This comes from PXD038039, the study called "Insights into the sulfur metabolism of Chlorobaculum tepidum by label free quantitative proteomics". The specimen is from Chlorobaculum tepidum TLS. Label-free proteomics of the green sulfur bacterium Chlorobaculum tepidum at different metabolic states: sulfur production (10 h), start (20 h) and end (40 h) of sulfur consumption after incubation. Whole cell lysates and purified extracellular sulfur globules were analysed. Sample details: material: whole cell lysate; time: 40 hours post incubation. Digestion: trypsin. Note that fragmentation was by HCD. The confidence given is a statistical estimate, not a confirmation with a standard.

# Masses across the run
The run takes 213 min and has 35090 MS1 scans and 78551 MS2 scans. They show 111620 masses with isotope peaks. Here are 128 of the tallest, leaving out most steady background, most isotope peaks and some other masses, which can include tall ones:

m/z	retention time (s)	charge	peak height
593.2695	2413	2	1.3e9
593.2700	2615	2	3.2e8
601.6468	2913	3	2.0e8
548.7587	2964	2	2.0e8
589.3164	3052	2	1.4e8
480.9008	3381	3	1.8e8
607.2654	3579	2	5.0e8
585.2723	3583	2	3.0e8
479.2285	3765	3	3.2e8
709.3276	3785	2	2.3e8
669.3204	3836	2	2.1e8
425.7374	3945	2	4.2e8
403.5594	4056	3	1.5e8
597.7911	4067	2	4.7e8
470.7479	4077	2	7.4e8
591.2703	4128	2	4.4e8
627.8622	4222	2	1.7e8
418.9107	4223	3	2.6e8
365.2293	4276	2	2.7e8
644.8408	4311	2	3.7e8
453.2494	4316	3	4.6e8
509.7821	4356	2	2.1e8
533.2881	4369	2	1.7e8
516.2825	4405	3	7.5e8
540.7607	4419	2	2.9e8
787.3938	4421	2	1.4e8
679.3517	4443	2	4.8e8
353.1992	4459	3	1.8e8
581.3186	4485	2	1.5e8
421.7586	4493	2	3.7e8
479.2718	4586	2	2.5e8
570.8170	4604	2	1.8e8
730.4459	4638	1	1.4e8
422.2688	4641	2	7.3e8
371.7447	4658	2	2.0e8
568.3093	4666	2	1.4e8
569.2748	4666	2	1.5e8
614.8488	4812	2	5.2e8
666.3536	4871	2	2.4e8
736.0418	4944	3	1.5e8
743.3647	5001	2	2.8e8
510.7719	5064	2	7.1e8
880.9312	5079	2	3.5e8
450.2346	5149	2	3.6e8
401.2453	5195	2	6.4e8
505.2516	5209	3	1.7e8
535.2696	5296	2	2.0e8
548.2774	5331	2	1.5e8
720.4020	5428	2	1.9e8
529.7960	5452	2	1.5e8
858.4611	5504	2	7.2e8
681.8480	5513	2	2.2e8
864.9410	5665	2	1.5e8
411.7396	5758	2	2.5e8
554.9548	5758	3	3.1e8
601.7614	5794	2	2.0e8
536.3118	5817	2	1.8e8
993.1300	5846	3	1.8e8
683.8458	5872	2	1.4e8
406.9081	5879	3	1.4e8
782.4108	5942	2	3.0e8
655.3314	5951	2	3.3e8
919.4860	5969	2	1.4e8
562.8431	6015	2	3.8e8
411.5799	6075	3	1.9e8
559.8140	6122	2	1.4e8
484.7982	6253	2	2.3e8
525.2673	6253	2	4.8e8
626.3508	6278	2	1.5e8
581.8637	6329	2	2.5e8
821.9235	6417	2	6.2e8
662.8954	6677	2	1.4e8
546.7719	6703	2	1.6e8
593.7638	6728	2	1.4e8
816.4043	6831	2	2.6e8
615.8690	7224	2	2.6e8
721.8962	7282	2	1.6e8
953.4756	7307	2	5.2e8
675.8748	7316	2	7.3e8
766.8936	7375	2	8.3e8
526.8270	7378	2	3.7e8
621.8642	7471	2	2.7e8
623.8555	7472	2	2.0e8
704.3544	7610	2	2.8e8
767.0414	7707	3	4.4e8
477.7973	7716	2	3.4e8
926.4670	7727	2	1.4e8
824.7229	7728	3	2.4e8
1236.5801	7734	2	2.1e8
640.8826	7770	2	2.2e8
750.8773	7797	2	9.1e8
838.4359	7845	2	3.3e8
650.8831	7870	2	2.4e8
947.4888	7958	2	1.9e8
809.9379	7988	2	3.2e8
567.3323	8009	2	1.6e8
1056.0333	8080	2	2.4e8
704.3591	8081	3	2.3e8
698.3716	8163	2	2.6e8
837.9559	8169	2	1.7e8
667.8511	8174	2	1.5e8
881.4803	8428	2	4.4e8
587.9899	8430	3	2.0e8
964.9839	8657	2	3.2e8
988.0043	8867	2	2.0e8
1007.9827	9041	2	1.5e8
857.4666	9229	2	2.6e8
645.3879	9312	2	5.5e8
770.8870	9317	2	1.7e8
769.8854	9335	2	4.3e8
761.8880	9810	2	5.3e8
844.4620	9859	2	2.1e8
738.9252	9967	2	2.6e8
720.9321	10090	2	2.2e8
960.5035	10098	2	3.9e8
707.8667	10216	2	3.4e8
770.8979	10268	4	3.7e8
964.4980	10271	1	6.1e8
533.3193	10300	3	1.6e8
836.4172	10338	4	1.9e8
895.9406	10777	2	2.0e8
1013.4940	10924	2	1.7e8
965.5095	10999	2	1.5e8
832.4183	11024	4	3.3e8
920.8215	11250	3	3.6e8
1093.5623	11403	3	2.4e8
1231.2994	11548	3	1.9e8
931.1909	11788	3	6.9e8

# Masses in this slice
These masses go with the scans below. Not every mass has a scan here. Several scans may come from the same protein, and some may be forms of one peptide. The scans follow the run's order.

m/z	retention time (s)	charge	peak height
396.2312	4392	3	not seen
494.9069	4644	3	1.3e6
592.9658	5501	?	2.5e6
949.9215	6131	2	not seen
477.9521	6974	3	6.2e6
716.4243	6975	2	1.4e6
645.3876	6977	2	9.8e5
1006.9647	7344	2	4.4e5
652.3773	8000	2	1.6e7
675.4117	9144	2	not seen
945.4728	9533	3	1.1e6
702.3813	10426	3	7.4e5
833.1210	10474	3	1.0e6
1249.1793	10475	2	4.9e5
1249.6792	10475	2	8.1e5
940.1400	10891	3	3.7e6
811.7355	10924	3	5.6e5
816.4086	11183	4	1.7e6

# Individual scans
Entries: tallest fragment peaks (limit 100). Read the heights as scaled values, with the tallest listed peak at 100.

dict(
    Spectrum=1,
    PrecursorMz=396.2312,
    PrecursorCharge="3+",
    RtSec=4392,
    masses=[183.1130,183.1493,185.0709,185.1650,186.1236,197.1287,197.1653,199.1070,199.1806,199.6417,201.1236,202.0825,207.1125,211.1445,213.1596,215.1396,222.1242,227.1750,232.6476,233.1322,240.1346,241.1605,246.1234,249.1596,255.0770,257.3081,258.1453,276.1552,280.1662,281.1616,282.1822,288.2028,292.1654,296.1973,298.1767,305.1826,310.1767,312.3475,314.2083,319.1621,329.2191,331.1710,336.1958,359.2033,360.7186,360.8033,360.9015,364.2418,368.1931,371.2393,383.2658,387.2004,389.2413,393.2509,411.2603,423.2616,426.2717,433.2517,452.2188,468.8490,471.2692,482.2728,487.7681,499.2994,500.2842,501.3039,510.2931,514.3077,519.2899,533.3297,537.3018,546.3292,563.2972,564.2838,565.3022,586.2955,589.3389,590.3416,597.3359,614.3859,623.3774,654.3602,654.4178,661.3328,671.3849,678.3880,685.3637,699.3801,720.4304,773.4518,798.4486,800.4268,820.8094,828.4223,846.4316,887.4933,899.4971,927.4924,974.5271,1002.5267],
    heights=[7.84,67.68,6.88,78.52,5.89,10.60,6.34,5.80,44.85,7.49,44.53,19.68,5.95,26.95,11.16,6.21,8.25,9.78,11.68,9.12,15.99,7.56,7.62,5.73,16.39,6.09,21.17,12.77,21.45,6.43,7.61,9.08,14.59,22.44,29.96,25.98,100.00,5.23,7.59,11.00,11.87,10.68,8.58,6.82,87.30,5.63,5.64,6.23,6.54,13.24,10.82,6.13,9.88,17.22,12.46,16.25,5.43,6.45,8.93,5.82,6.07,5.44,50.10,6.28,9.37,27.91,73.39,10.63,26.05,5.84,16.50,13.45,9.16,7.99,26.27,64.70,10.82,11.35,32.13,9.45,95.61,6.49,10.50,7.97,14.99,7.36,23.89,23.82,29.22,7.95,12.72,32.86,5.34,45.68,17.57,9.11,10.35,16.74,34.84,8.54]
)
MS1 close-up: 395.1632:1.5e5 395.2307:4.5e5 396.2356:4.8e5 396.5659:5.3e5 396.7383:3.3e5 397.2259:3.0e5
Top hit: LVSNIRDIEK [0.99]
Source protein: Sialic acid synthase (CT0825, Q8KE65)
Peak identities:
| m/z | ion |
|---|---|
| 185.1650 | a2 |
| 213.1596 | b2 |
| 258.1453 | y2-H2O |
| 276.1552 | y2 |
| 282.1822 | b3-H2O |
| 389.2413 | y3 |
| 487.7681 | y8++ |
| 510.2931 | b5-NH3 |
| 537.3018 | y9++ |
| 773.4518 | y6 |
| 798.4486 | b7 |
| 887.4933 | y7 |
| 974.5271 | y8 |

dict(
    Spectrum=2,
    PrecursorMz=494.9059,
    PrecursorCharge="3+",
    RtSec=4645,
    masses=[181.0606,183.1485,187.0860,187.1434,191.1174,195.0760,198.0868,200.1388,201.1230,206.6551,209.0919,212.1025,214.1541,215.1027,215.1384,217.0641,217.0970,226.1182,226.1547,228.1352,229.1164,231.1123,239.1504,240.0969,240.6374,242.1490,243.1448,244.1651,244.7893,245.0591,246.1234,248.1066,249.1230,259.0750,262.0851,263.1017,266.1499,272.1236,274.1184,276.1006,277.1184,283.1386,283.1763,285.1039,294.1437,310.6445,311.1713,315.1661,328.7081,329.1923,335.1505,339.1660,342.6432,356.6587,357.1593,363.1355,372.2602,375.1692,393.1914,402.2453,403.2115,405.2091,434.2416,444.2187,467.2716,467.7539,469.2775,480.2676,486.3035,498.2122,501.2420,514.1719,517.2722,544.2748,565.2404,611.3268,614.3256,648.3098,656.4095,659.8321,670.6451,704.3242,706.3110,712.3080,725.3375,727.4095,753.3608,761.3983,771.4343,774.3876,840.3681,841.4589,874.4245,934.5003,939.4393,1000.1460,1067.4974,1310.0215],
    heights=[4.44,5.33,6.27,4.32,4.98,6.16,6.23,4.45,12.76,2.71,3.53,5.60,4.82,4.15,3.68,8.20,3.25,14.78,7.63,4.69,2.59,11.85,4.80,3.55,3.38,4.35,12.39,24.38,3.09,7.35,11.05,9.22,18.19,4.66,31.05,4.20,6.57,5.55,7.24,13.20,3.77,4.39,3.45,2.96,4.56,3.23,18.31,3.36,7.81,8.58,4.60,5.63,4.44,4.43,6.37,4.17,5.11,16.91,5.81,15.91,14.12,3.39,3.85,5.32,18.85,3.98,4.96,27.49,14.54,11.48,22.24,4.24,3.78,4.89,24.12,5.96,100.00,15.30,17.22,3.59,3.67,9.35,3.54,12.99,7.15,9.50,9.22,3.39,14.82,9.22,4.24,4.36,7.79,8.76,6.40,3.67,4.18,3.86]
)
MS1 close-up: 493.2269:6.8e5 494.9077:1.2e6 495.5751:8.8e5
Top hit: M(ox)QSWYDGLNKPK [0.99]
Source protein: CrtK protein (crtK-1, Q8KEI1)
Peak identities:
| m/z | ion |
|---|---|
| 212.1025 | b2-CH4SO |
| 226.1547 | y2-H2O |
| 244.1651 | y2 |
| 248.1066 | a2 |
| 259.0750 | b2-NH3 |
| 276.1006 | b2 |
| 328.7081 | y6++ |
| 363.1355 | b3 |
| 372.2602 | y3 |
| 403.2115 | y10+++ |
| 467.7539 | y8++ |
| 469.2775 | y4-NH3 |
| 486.3035 | y4 |
| 656.4095 | y6 |
| 771.4343 | y7 |
| 934.5003 | y8 |

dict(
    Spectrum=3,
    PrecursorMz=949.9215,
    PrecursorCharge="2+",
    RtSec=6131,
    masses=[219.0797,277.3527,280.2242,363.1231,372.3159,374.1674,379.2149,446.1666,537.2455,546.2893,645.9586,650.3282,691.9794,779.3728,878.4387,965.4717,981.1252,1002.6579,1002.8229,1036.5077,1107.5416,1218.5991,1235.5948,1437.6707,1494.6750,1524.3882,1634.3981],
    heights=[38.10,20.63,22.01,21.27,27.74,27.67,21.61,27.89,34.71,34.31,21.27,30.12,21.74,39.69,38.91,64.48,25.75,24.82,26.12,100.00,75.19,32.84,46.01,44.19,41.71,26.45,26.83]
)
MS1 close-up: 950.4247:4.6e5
Top hit: AM(ox)WGSDQAASVEISGMSR [0.99]
Source protein: Sialic acid synthase (CT0825, Q8KE65)
Peak identities:
| m/z | ion |
|---|---|
| 219.0797 | b2 |
| 446.1666 | int. WGSD |
| 537.2455 | y5 |
| 650.3282 | y6 |
| 779.3728 | y7 |
| 878.4387 | y8 |
| 965.4717 | y9 |
| 1036.5077 | y10 |
| 1107.5416 | y11 |
| 1235.5948 | y12 |
| 1437.6707 | y14 |
| 1494.6750 | y15 |

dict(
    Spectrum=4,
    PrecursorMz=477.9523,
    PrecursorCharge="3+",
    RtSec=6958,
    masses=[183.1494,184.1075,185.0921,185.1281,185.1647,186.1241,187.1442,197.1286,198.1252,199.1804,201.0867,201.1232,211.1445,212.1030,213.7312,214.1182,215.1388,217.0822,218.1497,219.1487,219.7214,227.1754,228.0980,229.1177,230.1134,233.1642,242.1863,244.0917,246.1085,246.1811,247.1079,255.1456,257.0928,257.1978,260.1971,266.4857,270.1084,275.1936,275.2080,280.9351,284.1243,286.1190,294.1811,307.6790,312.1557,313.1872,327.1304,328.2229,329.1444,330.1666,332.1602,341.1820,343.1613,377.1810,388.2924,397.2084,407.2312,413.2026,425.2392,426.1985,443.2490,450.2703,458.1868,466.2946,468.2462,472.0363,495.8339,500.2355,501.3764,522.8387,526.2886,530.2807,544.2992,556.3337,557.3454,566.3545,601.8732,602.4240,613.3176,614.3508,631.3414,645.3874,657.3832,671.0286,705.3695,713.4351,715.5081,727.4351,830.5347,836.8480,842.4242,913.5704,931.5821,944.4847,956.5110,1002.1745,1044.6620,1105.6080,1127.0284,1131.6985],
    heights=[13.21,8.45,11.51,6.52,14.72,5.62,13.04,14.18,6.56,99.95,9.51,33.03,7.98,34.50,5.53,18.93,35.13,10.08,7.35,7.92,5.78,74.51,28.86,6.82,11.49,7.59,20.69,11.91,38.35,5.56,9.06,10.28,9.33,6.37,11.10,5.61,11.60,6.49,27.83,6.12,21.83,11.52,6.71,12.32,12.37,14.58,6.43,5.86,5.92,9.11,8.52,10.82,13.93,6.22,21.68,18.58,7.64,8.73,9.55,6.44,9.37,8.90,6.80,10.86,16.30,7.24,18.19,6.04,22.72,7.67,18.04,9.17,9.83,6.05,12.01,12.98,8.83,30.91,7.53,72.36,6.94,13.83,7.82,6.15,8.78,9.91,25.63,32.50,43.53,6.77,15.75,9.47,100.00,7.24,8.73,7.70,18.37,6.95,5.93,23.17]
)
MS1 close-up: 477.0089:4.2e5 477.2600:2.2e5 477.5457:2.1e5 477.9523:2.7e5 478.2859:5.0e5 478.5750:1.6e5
Top hit: AASASLTDLTLLKK [0.99]
Source protein: Sialic acid synthase (CT0825, Q8KE65)
Peak identities:
| m/z | ion |
|---|---|
| 212.1030 | b3-H2O |
| 228.0980 | int. SAS-H2O |
| 230.1134 | b3 |
| 246.1085 | int. SAS |
| 257.1978 | y2-H2O |
| 275.2080 | y2 |
| 312.1557 | int. LTD-H2O |
| 328.2229 | int. LTL |
| 330.1666 | int. LTD |
| 388.2924 | y3 |
| 443.2490 | int. LTDL |
| 466.2946 | y8++ |
| 501.3764 | y4 |
| 522.8387 | y9++ |
| 557.3454 | y10-H2O++ |
| 566.3545 | y10++ |
| 601.8732 | y11++ |
| 602.4240 | y5 |
| 645.3874 | y12++ |
| 715.5081 | y6 |
| 830.5347 | y7 |
| 913.5704 | y8-H2O |
| 931.5821 | y8 |
| 1044.6620 | y9 |
| 1131.6985 | y10 |

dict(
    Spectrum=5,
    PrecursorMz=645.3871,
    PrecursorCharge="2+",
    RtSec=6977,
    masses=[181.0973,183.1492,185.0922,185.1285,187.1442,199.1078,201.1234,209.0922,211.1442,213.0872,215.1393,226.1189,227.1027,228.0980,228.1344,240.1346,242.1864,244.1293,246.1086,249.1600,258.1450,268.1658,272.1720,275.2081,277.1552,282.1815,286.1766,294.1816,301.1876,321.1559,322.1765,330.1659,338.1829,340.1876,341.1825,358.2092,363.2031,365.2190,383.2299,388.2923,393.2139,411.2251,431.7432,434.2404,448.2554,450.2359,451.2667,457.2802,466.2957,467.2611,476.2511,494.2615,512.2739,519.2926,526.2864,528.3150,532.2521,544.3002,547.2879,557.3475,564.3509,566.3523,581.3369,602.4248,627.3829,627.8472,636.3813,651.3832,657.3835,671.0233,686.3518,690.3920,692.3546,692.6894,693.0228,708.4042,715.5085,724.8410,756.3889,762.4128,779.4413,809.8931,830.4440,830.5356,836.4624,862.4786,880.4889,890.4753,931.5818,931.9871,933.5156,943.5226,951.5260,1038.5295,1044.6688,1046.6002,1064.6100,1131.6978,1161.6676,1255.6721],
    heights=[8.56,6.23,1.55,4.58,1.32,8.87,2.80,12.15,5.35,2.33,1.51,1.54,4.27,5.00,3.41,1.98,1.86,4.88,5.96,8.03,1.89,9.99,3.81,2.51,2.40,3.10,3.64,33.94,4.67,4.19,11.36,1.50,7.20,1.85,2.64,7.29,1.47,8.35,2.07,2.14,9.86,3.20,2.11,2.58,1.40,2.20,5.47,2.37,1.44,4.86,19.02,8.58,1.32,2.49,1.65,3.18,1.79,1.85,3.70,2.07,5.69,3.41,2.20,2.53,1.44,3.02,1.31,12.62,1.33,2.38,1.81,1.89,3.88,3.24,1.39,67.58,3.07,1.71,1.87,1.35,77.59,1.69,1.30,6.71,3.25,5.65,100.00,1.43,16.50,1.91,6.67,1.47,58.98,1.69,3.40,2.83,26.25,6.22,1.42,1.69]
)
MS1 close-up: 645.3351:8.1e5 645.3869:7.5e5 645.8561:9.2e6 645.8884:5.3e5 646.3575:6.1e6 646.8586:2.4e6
Compared with scan 4, this peptide measures about 142.08 Da lighter. The peaks in common include that scan's y5, y6, y7, y8, y8++, y9, y10 and y10++.
Top hit: SASLTDLTLLKK [0.90]
Source protein: Sialic acid synthase (CT0825, Q8KE65)
Peak identities:
| m/z | ion |
|---|---|
| 228.0980 | b3-H2O |
| 246.1086 | b3 |
| 275.2081 | y2 |
| 341.1825 | b4-H2O |
| 388.2923 | y3 |
| 466.2957 | y8++ |
| 557.3475 | y10-H2O++ |
| 566.3523 | y10++ |
| 602.4248 | y5 |
| 636.3813 | precursor-H2O++ |
| 715.5085 | y6 |
| 830.5356 | y7 |
| 931.5818 | y8 |
| 1044.6688 | y9 |
| 1131.6978 | y10 |

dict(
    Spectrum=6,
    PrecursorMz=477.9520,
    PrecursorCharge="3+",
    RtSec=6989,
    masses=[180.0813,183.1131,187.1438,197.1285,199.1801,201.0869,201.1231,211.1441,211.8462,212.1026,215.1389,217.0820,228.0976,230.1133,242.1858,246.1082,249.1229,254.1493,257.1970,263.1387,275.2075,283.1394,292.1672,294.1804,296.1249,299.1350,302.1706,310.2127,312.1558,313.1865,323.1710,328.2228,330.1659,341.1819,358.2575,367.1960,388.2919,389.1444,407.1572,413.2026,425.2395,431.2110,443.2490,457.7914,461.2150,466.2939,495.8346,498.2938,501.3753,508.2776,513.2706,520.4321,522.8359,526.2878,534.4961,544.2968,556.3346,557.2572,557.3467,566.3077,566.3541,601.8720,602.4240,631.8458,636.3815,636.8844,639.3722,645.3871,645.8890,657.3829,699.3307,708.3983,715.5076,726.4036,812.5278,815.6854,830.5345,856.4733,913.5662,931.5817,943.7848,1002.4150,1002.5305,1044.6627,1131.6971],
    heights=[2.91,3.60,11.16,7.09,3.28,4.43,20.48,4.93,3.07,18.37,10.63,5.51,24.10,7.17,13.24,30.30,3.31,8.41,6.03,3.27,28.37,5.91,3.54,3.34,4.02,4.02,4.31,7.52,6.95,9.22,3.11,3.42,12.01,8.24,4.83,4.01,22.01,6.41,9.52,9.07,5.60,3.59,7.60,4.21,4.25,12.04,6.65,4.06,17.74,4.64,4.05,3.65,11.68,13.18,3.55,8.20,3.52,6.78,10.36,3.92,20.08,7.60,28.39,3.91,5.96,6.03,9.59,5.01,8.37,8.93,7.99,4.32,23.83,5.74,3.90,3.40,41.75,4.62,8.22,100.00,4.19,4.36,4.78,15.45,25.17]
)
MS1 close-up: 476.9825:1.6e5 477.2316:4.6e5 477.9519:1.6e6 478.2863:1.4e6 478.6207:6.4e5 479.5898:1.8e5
Same precursor as scan 4. Recurring here: that scan's y8, y8++, y9, y9++, y10, y10++, y11++ and y12++.
Top hit: AASASLTDLTLLKK [0.99]
Source protein: Sialic acid synthase (CT0825, Q8KE65)
Peak identities:
| m/z | ion |
|---|---|
| 183.1131 | int. SL-H2O |
| 187.1438 | int. LT-CO |
| 197.1285 | int. LT-H2O |
| 201.1231 | int. SL |
| 212.1026 | b3-H2O |
| 215.1389 | int. LT |
| 217.0820 | int. TD |
| 228.0976 | int. SAS-H2O |
| 230.1133 | b3 |
| 242.1858 | int. LK |
| 246.1082 | int. SAS |
| 257.1970 | y2-H2O |
| 275.2075 | y2 |
| 283.1394 | b4-H2O |
| 302.1706 | int. SLT |
| 310.2127 | int. LTL-H2O |
| 312.1558 | int. LTD-H2O |
| 328.2228 | int. LTL |
| 330.1659 | int. LTD |
| 358.2575 | y6++ |
| 388.2919 | y3 |
| 431.2110 | int. TDLT |
| 443.2490 | int. LTDL |
| 466.2939 | y8++ |
| 501.3753 | y4 |
| 522.8359 | y9++ |
| 557.3467 | y10-H2O++ |
| 566.3541 | y10++ |
| 601.8720 | y11++ |
| 602.4240 | y5 |
| 636.3815 | y12-H2O++ |
| 636.8844 | y12-H2O++ isotope |
| 645.3871 | y12++ |
| 699.3307 | b8-H2O |
| 715.5076 | y6 |
| 812.5278 | y7-H2O |
| 830.5345 | y7 |
| 913.5662 | y8-H2O |
| 931.5817 | y8 |
| 1044.6627 | y9 |
| 1131.6971 | y10 |

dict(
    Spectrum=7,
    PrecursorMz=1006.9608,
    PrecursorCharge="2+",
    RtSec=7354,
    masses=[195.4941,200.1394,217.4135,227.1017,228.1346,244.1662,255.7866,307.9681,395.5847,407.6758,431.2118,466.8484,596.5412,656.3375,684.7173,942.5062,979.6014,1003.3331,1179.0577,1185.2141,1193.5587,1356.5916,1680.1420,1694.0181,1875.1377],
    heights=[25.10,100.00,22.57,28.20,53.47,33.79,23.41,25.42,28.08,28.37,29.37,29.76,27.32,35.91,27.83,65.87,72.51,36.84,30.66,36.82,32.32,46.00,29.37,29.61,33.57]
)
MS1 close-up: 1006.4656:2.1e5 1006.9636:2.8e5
Top hit: no confident match

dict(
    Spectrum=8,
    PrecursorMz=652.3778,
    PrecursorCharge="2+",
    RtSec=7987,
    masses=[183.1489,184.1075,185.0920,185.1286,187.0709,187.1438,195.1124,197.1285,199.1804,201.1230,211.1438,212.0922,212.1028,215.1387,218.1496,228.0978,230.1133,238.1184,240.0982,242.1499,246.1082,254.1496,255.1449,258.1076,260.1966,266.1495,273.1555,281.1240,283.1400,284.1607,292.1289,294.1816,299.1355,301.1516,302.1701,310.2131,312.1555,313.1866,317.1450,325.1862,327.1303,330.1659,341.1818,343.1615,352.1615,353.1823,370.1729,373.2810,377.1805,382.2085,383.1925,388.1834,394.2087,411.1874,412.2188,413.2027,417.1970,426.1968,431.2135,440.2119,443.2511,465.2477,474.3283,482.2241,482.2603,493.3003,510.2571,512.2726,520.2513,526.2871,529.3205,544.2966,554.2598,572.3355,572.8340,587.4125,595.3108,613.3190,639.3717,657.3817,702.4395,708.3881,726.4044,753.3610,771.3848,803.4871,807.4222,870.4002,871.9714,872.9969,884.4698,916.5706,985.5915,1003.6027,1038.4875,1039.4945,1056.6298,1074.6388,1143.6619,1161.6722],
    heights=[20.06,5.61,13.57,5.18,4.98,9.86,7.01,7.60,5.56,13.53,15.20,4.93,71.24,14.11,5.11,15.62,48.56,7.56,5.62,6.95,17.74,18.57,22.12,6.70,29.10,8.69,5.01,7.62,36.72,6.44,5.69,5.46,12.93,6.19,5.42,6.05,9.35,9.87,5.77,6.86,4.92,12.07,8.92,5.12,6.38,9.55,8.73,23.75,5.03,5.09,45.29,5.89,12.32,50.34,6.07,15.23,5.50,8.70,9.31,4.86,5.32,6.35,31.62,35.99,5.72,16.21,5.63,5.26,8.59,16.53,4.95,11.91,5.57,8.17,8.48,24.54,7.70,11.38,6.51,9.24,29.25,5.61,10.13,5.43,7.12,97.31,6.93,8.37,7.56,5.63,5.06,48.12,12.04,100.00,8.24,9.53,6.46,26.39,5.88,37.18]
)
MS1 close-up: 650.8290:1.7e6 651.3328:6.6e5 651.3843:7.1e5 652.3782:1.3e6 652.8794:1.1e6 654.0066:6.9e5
Relative to scan 6, the neutral mass is about 128.09 Da lighter. Recurring here: scan 6's b3. Moved by the same mass: that scan's y3 to 260.1966 (y2 here), y4 to 373.2810 (y3 here), y5 to 474.3283 (y4 here), y6 to 587.4125 (y5 here), y7 to 702.4395 (y6 here).
Top hit: AASASLTDLTLLK [0.99]
Source protein: Sialic acid synthase (CT0825, Q8KE65)
Peak identities:
| m/z | ion |
|---|---|
| 187.1438 | int. LT-CO |
| 197.1285 | int. LT-H2O |
| 201.1230 | int. SL |
| 212.1028 | b3-H2O |
| 215.1387 | int. LT |
| 228.0978 | int. SAS-H2O |
| 230.1133 | b3 |
| 246.1082 | int. SAS |
| 260.1966 | y2 |
| 273.1555 | a4 |
| 283.1400 | b4-H2O |
| 284.1607 | int. SLT-H2O |
| 301.1516 | b4 |
| 302.1701 | int. SLT |
| 312.1555 | int. LTD-H2O |
| 317.1450 | int. ASAS |
| 330.1659 | int. LTD |
| 370.1729 | b5-H2O |
| 373.2810 | y3 |
| 388.1834 | b5 |
| 417.1970 | int. SLTD |
| 431.2135 | int. TDLT |
| 443.2511 | int. LTDL |
| 474.3283 | y4 |
| 493.3003 | y9-H2O++ |
| 572.3355 | y11-H2O++ |
| 572.8340 | y11-H2O++ isotope |
| 587.4125 | y5 |
| 702.4395 | y6 |
| 803.4871 | y7 |
| 916.5706 | y8 |
| 985.5915 | y9-H2O |
| 1003.6027 | y9 |
| 1056.6298 | y10-H2O |
| 1074.6388 | y10 |
| 1143.6619 | y11-H2O |
| 1161.6722 | y11 |

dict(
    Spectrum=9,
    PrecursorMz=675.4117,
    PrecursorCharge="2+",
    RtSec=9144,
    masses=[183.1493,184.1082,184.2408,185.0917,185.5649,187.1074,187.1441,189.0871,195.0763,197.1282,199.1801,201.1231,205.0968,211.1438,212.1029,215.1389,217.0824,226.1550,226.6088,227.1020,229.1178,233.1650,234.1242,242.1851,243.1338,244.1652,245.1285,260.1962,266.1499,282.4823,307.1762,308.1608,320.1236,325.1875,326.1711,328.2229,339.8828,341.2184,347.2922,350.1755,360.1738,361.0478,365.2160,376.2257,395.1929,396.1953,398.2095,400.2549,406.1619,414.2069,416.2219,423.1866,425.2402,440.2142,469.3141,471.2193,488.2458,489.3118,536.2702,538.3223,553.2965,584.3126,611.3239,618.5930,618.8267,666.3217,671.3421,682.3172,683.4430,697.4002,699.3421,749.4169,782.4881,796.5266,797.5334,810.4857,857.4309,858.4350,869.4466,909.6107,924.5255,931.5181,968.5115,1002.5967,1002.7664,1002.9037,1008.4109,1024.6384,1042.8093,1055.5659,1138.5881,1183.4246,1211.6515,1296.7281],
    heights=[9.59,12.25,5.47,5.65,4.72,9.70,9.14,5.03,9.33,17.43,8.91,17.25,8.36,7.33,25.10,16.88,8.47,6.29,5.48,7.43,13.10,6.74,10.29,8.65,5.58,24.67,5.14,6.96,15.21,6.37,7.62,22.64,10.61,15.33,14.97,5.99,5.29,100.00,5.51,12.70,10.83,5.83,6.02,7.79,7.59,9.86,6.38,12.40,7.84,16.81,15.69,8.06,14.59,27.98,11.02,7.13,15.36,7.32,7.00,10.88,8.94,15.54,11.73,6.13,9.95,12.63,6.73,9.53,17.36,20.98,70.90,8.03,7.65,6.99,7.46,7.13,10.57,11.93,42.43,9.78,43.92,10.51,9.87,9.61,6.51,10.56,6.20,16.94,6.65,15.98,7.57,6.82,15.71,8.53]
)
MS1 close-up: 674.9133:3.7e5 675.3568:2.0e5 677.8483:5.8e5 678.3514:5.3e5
Top hit: unassigned

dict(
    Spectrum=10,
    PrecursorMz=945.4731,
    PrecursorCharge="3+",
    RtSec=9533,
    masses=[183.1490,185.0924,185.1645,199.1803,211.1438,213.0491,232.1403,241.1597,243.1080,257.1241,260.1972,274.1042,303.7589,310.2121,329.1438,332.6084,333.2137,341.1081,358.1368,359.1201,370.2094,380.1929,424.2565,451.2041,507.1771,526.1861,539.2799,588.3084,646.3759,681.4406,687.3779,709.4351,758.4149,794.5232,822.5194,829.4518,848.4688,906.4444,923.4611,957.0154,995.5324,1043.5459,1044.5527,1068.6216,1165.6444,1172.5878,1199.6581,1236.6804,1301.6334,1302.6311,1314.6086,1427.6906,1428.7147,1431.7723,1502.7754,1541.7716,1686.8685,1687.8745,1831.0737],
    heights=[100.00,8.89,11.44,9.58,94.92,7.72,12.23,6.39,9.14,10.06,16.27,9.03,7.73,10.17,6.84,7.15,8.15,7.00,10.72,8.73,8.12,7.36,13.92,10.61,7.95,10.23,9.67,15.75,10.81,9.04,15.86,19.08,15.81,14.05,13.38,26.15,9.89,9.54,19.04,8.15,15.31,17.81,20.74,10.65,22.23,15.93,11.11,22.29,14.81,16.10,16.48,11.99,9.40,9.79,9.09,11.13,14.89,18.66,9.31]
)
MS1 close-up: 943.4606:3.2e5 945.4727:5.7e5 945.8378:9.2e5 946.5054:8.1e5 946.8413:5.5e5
Top hit: ATGRPLIISTGM(ox)STMEEVDAAVNELGR [0.50]; ATGRPLIISTGMSTM(ox)EEVDAAVNELGR [0.40]
Source protein: Sialic acid synthase (CT0825, Q8KE65)
Peak identities for the leading candidate:
| m/z | ion |
|---|---|
| 232.1403 | y2 |
| 588.3084 | y5 |
| 681.4406 | a7 |
| 687.3779 | y6 |
| 709.4351 | b7 |
| 758.4149 | y7 |
| 794.5232 | a8 |
| 822.5194 | b8 |
| 829.4518 | y8 |
| 1043.5459 | y10 |
| 1044.5527 | y10 isotope |
| 1172.5878 | y11 |
| 1301.6334 | y12 |
| 1302.6311 | y12 isotope |

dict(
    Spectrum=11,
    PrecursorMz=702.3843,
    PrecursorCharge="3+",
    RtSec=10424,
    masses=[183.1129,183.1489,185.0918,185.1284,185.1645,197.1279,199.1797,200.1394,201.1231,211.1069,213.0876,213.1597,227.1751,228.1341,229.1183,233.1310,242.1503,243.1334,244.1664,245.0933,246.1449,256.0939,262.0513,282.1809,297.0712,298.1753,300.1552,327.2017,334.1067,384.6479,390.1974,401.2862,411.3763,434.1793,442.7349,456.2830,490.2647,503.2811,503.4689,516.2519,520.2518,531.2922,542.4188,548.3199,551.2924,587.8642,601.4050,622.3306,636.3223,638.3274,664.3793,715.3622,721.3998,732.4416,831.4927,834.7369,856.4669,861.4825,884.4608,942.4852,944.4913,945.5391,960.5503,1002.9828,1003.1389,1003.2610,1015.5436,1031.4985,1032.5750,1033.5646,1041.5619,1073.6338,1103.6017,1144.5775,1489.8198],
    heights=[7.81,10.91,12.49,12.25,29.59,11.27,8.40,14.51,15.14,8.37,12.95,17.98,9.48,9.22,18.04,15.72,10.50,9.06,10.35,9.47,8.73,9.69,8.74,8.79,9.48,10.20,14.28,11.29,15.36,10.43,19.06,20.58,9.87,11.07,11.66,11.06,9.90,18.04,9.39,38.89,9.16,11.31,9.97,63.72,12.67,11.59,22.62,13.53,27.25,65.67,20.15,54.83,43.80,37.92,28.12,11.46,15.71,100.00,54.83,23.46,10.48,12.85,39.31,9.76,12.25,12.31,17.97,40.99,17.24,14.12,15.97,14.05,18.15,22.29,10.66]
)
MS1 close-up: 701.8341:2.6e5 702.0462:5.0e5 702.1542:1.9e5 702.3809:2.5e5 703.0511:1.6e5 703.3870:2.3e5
Top hit: GLVGM(ox)EVLSVASNETSIIIR as its M+1 isotope [0.90]
Source protein: Arginine repressor (argR, Q8KDE1)
Peak identities:
| m/z | ion |
|---|---|
| 327.2017 | b4 |
| 401.2862 | y3 |
| 601.4050 | y5 |
| 831.4927 | y7 |
| 884.4608 | b9-H2O |
| 945.5391 | y8 |
| 1015.5436 | y9-NH3 |
| 1032.5750 | y9 |
| 1103.6017 | y10 |

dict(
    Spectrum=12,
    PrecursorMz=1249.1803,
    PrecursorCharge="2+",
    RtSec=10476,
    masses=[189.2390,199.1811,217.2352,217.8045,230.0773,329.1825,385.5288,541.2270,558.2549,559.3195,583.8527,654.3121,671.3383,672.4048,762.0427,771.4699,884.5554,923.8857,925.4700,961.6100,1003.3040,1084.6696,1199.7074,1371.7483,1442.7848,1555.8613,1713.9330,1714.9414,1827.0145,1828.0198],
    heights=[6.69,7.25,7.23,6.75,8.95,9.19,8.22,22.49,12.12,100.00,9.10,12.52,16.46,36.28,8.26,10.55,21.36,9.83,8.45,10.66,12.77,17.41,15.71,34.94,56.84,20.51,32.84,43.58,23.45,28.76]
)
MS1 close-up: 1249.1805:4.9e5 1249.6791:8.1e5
Top hit: LTNDNILGTIAGDDTVLVIPSTVR [0.99]
Source protein: Arginine repressor (argR, Q8KDE1)
Peak identities:
| m/z | ion |
|---|---|
| 230.0773 | int. ND |
| 329.1825 | b3 |
| 541.2270 | b5-NH3 |
| 558.2549 | b5 |
| 559.3195 | y5 |
| 654.3121 | b6-NH3 |
| 671.3383 | b6 |
| 672.4048 | y6 |
| 771.4699 | y7 |
| 884.5554 | y8 |
| 925.4700 | b9-NH3 |
| 1084.6696 | y10 |
| 1199.7074 | y11 |
| 1371.7483 | y13 |
| 1442.7848 | y14 |
| 1555.8613 | y15 |
| 1713.9330 | y17 |
| 1714.9414 | y17 isotope |
| 1827.0145 | y18 |
| 1828.0198 | y18 isotope |

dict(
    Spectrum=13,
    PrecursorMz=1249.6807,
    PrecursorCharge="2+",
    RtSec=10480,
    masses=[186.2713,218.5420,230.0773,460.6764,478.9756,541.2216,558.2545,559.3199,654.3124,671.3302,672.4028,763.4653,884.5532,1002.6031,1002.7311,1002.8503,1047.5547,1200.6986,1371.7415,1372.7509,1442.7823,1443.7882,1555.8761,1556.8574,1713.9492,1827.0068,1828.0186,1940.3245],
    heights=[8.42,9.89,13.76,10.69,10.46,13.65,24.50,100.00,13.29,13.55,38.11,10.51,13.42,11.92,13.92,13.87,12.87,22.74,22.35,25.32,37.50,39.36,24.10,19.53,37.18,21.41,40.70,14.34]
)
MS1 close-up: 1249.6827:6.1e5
Top hit: LTNDNILGTIAGDDTVLVIPSTVR as its M+1 isotope [0.90]
Source protein: Arginine repressor (argR, Q8KDE1)
Peak identities:
| m/z | ion |
|---|---|
| 230.0773 | int. ND |
| 541.2216 | b5-NH3 |
| 558.2545 | b5 |
| 559.3199 | y5 |
| 654.3124 | b6-NH3 |
| 671.3302 | b6 |
| 672.4028 | y6 |
| 884.5532 | y8 |
| 1371.7415 | y13 |
| 1372.7509 | y13 isotope |
| 1442.7823 | y14 |
| 1443.7882 | y14 isotope |
| 1555.8761 | y15 |
| 1713.9492 | y17 |
| 1827.0068 | y18 |
| 1828.0186 | y18 isotope |

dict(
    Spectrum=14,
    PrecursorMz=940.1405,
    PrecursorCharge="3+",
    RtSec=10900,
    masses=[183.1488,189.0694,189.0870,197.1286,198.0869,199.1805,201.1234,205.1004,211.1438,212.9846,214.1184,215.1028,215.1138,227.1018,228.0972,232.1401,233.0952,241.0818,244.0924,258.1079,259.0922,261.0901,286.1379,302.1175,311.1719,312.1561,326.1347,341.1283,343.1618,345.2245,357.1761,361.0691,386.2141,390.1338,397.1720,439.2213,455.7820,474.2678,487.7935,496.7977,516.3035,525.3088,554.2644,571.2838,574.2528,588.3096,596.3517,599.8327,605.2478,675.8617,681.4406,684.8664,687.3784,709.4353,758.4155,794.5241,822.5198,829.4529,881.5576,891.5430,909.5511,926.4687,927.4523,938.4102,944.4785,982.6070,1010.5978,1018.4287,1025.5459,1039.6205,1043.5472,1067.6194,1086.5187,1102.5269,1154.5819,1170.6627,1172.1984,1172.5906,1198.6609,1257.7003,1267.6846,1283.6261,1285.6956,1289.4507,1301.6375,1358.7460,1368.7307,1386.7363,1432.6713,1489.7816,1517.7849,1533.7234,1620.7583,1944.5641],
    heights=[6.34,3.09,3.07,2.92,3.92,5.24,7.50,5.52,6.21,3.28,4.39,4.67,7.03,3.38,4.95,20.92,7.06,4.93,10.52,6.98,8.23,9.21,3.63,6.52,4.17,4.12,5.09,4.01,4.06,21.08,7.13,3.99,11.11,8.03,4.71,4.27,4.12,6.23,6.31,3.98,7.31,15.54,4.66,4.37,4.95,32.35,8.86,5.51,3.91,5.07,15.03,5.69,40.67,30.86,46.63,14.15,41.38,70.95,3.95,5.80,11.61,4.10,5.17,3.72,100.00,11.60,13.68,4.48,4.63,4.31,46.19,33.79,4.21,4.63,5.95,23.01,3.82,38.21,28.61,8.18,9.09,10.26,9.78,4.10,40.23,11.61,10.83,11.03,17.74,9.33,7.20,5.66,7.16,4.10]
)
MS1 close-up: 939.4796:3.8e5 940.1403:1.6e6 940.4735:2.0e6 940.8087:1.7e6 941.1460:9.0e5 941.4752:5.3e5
Top hit: ATGRPLIISTGMSTMEEVDAAVNELGR [0.99]
Source protein: Sialic acid synthase (CT0825, Q8KE65)
Peak identities:
| m/z | ion |
|---|---|
| 183.1488 | int. PL-CO |
| 189.0694 | int. GM |
| 189.0870 | int. ST |
| 201.1234 | int. IS |
| 205.1004 | int. TM-CO |
| 211.1438 | int. PL |
| 214.1184 | int. VN |
| 215.1028 | int. VD |
| 215.1138 | y2-NH3 |
| 232.1401 | y2 |
| 233.0952 | int. TM |
| 241.0818 | int. EE-H2O |
| 244.0924 | int. NE |
| 258.1079 | int. DAA |
| 259.0922 | int. EE |
| 261.0901 | int. ME |
| 286.1379 | int. VDA |
| 343.1618 | int. VNE |
| 345.2245 | y3 |
| 357.1761 | int. NEL |
| 386.2141 | b4 |
| 390.1338 | int. MEE |
| 474.2678 | y4 |
| 496.7977 | b10-H2O++ |
| 525.3088 | b11-H2O++ |
| 571.2838 | y5-NH3 |
| 588.3096 | y5 |
| 596.3517 | b6 |
| 599.8327 | b12++ |
| 681.4406 | a7 |
| 684.8664 | b14-H2O++ |
| 687.3784 | y6 |
| 709.4353 | b7 |
| 758.4155 | y7 |
| 794.5241 | a8 |
| 822.5198 | b8 |
| 829.4529 | y8 |
| 881.5576 | a9 |
| 891.5430 | b9-H2O |
| 909.5511 | b9 |
| 926.4687 | y9-H2O |
| 927.4523 | y9-NH3 |
| 944.4785 | y9 |
| 982.6070 | a10 |
| 1010.5978 | b10 |
| 1025.5459 | y10-H2O |
| 1039.6205 | a11 |
| 1043.5472 | y10 |
| 1067.6194 | b11 |
| 1154.5819 | y11-H2O |
| 1170.6627 | a12 |
| 1172.5906 | y11 |
| 1198.6609 | b12 |
| 1257.7003 | a13 |
| 1267.6846 | b13-H2O |
| 1283.6261 | y12-H2O |
| 1285.6956 | b13 |
| 1301.6375 | y12 |
| 1358.7460 | a14 |
| 1368.7307 | b14-H2O |
| 1386.7363 | b14 |
| 1432.6713 | y13 |
| 1489.7816 | a15 |
| 1517.7849 | b15 |
| 1533.7234 | y14 |
| 1620.7583 | y15 |

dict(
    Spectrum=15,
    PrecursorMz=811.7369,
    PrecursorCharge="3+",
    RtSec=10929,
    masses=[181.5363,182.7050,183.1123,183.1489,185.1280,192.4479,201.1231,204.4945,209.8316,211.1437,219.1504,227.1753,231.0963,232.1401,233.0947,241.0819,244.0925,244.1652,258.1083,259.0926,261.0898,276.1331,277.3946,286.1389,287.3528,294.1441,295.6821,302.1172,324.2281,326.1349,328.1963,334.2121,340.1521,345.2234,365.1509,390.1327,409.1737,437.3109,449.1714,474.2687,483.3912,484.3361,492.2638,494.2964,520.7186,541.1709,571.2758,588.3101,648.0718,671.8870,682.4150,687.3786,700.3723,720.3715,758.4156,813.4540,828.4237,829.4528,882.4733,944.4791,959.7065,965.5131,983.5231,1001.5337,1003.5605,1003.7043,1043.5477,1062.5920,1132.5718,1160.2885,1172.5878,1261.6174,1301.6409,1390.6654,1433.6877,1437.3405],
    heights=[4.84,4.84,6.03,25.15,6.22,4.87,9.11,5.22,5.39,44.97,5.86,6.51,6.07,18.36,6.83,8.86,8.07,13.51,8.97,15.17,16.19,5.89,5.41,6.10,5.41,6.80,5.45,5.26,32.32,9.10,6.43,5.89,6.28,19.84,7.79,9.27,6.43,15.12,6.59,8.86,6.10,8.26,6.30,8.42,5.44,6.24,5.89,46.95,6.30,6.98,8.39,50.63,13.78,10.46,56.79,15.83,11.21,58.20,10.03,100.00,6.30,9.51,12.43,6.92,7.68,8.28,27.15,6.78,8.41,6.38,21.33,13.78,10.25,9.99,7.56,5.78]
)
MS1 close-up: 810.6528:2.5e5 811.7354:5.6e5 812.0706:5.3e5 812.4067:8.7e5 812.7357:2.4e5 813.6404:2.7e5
Relative to scan 14, this peptide measures about 385.21 Da lighter. Recurring here: scan 14's y5, y6, y7, y8, y9, y10, y11 and y12. Shifted by that mass: scan 14's b6 to 211.1437 (b2 here), b7 to 324.2281 (b3 here), b8 to 437.3109 (b4 here), b11 to 682.4150 (b7 here), b12 to 813.4540 (b8 here).
Top hit: PLIISTGMSTMEEVDAAVNELGR [0.99]
Source protein: Sialic acid synthase (CT0825, Q8KE65)
Peak identities:
| m/z | ion |
|---|---|
| 183.1123 | int. IS-H2O |
| 183.1489 | a2 |
| 201.1231 | int. IS |
| 211.1437 | b2 |
| 227.1753 | int. LI |
| 231.0963 | int. EE-CO |
| 232.1401 | y2 |
| 233.0947 | int. TM |
| 241.0819 | int. EE-H2O |
| 244.0925 | int. NE |
| 258.1083 | int. DAA |
| 259.0926 | int. EE |
| 261.0898 | int. ME |
| 286.1389 | int. VDA |
| 324.2281 | b3 |
| 328.1963 | y3-NH3 |
| 345.2234 | y3 |
| 390.1327 | int. MEE |
| 437.3109 | b4 |
| 449.1714 | int. STME |
| 474.2687 | y4 |
| 588.3101 | y5 |
| 682.4150 | b7 |
| 687.3786 | y6 |
| 758.4156 | y7 |
| 813.4540 | b8 |
| 829.4528 | y8 |
| 882.4733 | b9-H2O |
| 944.4791 | y9 |
| 983.5231 | b10-H2O |
| 1001.5337 | b10 |
| 1043.5477 | y10 |
| 1132.5718 | b11 |
| 1172.5878 | y11 |
| 1261.6174 | b12 |
| 1301.6409 | y12 |
| 1390.6654 | b13 |

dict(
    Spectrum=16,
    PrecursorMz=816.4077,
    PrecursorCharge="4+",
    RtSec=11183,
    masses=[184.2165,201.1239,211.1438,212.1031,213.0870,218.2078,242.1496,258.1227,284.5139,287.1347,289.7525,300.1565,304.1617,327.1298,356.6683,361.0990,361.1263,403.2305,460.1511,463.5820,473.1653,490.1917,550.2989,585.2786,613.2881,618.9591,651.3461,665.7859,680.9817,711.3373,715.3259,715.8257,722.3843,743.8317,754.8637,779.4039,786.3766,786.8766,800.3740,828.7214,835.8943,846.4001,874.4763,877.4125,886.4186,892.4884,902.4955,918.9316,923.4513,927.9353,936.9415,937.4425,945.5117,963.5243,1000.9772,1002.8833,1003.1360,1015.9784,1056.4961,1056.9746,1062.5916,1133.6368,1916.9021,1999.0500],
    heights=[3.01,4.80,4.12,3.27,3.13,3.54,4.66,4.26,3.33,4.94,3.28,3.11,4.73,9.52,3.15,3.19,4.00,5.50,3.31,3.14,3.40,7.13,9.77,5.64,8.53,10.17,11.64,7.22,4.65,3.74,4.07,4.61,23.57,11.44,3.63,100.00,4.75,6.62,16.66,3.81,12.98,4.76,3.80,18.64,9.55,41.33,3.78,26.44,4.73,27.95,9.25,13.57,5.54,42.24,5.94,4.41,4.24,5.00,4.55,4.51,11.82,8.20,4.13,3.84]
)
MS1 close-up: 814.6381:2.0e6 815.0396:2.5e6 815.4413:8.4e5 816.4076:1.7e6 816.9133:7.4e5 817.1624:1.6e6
Top hit: YPDNPIGYSGHEVGLATTWAAVALGATFVER [0.99]
Source protein: Sialic acid synthase (CT0825, Q8KE65)
Peak identities:
| m/z | ion |
|---|---|
| 211.1438 | int. PI |
| 212.1031 | int. NP |
| 213.0870 | int. PD |
| 242.1496 | int. GLA |
| 258.1227 | int. WA |
| 287.1347 | y2-NH3 |
| 304.1617 | y2 |
| 327.1298 | int. PDN |
| 403.2305 | y3 |
| 473.1653 | b4-NH3 |
| 490.1917 | b4 |
| 550.2989 | y4 |
| 651.3461 | y5 |
| 665.7859 | b12++ |
| 715.3259 | b13++ |
| 715.8257 | b13++ isotope |
| 722.3843 | y6 |
| 743.8317 | b14++ |
| 779.4039 | y7 |
| 800.3740 | b15++ |
| 835.8943 | b16++ |
| 874.4763 | y8-H2O |
| 877.4125 | b17-H2O++ |
| 886.4186 | b17++ |
| 892.4884 | y8 |
| 927.9353 | b18-H2O++ |
| 936.9415 | b18++ |
| 937.4425 | b18++ isotope |
| 945.5117 | y9-H2O |
| 963.5243 | y9 |
| 1056.4961 | b20-H2O++ |
| 1062.5916 | y10 |
| 1133.6368 | y11 |

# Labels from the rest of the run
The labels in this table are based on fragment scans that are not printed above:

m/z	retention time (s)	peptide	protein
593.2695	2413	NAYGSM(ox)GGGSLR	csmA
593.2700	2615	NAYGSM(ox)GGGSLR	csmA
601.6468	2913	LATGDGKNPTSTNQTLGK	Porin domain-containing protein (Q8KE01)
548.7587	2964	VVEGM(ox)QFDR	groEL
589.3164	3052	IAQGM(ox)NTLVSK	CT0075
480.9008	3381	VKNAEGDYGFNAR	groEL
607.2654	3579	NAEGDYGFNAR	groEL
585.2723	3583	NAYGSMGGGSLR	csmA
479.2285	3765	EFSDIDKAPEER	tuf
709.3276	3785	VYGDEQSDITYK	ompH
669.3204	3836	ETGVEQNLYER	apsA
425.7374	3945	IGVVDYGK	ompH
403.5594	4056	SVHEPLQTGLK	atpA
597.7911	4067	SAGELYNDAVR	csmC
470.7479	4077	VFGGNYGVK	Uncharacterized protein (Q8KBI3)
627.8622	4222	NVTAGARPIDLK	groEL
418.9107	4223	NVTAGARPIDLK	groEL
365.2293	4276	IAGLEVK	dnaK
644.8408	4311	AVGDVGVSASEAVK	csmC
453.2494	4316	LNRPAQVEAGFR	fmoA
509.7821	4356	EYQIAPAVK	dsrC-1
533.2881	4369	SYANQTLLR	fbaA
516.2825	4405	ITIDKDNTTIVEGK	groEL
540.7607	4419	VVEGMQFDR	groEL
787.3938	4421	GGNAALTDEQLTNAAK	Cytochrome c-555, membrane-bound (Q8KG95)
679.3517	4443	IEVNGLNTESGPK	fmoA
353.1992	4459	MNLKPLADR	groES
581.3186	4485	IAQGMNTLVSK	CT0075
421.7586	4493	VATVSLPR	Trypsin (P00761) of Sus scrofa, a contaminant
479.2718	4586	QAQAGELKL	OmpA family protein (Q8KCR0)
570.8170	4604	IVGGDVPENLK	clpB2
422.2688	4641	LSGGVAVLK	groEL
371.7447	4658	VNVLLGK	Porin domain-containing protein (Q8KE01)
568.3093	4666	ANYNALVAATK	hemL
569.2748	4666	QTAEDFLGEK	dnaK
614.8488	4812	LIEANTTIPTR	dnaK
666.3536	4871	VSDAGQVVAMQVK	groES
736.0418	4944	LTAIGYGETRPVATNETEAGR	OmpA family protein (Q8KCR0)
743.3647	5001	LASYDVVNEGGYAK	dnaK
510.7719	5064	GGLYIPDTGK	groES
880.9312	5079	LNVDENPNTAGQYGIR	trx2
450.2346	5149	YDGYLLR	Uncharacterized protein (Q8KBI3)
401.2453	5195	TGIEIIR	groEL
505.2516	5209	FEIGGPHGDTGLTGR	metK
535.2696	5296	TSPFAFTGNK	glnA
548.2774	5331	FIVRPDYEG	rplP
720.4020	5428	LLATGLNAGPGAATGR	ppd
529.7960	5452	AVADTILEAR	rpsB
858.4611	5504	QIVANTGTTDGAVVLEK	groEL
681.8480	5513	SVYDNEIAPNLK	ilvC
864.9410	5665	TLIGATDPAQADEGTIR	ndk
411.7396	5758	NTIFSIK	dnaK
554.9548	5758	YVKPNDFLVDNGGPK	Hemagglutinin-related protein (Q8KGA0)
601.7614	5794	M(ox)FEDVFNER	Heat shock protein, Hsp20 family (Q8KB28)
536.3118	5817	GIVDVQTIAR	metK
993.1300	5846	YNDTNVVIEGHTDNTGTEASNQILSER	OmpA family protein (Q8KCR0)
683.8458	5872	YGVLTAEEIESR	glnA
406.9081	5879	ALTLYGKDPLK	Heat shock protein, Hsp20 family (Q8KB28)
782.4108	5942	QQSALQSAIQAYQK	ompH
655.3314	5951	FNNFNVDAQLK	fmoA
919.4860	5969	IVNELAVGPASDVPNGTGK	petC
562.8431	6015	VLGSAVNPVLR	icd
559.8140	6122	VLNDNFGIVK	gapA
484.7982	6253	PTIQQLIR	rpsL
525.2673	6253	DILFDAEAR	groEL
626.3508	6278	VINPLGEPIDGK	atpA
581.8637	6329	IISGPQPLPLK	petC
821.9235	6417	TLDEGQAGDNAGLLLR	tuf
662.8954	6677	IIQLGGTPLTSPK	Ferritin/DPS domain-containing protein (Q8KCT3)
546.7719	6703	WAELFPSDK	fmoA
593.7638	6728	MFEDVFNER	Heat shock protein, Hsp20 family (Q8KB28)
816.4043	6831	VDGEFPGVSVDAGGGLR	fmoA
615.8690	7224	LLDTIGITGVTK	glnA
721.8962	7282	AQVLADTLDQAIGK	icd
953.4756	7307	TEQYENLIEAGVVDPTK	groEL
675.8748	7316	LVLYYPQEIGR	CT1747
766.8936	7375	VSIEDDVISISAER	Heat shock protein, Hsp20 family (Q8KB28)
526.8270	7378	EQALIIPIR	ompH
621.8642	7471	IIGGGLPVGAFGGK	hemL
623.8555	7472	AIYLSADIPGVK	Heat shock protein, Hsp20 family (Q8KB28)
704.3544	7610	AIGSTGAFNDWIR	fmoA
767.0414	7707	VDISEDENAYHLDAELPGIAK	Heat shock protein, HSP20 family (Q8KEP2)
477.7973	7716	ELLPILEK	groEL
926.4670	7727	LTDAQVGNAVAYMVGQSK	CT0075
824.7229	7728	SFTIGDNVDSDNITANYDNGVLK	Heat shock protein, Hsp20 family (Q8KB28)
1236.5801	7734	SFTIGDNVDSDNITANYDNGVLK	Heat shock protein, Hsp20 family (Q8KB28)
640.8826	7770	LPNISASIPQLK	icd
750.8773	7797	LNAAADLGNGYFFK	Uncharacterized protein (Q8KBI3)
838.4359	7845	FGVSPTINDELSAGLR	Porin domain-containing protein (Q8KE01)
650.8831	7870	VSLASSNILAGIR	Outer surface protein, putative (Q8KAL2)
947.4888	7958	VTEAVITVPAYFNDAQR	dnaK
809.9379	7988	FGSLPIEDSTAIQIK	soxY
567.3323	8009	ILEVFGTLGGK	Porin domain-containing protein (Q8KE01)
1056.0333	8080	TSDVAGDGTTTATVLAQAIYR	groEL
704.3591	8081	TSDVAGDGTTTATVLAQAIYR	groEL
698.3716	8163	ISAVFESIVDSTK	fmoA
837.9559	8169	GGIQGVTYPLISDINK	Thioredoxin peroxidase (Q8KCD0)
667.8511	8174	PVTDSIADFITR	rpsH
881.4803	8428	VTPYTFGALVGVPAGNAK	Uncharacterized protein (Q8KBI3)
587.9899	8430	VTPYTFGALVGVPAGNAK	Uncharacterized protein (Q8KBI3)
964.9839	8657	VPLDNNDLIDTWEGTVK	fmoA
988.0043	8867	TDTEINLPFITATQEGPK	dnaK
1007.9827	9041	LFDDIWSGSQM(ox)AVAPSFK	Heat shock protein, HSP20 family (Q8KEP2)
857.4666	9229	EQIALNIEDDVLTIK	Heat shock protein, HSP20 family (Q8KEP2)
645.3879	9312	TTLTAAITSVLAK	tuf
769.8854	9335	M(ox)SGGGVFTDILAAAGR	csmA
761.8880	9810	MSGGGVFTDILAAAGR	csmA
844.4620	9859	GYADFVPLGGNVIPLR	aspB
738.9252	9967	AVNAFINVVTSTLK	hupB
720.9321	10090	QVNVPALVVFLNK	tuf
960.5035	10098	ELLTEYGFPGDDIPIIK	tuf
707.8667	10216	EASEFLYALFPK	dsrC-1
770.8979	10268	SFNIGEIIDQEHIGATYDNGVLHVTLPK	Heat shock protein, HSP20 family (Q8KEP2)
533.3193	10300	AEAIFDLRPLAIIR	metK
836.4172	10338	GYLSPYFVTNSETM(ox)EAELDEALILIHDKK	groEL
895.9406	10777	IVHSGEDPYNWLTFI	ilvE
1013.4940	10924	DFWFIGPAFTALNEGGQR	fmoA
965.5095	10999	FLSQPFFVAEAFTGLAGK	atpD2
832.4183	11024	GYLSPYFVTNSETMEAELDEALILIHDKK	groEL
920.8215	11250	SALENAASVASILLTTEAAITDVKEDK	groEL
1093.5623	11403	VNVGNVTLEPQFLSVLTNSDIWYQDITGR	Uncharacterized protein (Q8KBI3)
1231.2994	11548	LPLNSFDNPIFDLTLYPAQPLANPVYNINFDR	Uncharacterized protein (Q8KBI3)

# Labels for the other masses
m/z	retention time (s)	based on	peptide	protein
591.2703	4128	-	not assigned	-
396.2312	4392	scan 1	LVSNIRDIEK	Sialic acid synthase (Q8KE65)
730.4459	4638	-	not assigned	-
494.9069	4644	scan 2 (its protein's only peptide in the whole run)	M(ox)QSWYDGLNKPK	crtK-1 (rests on one peptide)
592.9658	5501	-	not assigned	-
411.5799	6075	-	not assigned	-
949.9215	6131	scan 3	AM(ox)WGSDQAASVEISGMSR	Sialic acid synthase (Q8KE65)
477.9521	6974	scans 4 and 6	AASASLTDLTLLKK	Sialic acid synthase (Q8KE65)
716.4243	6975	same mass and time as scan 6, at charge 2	AASASLTDLTLLKK	Sialic acid synthase (Q8KE65)
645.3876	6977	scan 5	SASLTDLTLLKK	Sialic acid synthase (Q8KE65)
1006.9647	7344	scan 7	not assigned	-
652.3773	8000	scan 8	AASASLTDLTLLK	Sialic acid synthase (Q8KE65)
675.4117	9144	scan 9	not assigned	-
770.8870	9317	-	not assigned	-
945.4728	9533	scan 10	ATGRPLIISTGM(ox)STMEEVDAAVNELGR (site uncertain)	Sialic acid synthase (Q8KE65)
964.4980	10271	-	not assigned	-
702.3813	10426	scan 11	GLVGM(ox)EVLSVASNETSIIIR as its M+1 isotope	argR
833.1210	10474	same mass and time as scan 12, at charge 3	LTNDNILGTIAGDDTVLVIPSTVR	argR
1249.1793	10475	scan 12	LTNDNILGTIAGDDTVLVIPSTVR	argR
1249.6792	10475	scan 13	LTNDNILGTIAGDDTVLVIPSTVR as its M+1 isotope	argR
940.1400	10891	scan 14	ATGRPLIISTGMSTMEEVDAAVNELGR	Sialic acid synthase (Q8KE65)
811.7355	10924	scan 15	PLIISTGMSTMEEVDAAVNELGR	Sialic acid synthase (Q8KE65)
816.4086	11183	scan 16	YPDNPIGYSGHEVGLATTWAAVALGATFVER	Sialic acid synthase (Q8KE65)
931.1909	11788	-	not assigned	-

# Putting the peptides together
- Scans 1, 3, 4, 5, 6, 8, 10, 14, 15 and 16: 8 peptides of Sialic acid synthase (CT0825, Q8KE65). These scans cover residues 120-133, 136-162, 193-223 and 230-257 of its 280 residues.
- Scans 11, 12 and 13: 2 peptides of Arginine repressor (argR, Q8KDE1). These scans cover residues 75-94 and 110-133 of its 149 residues.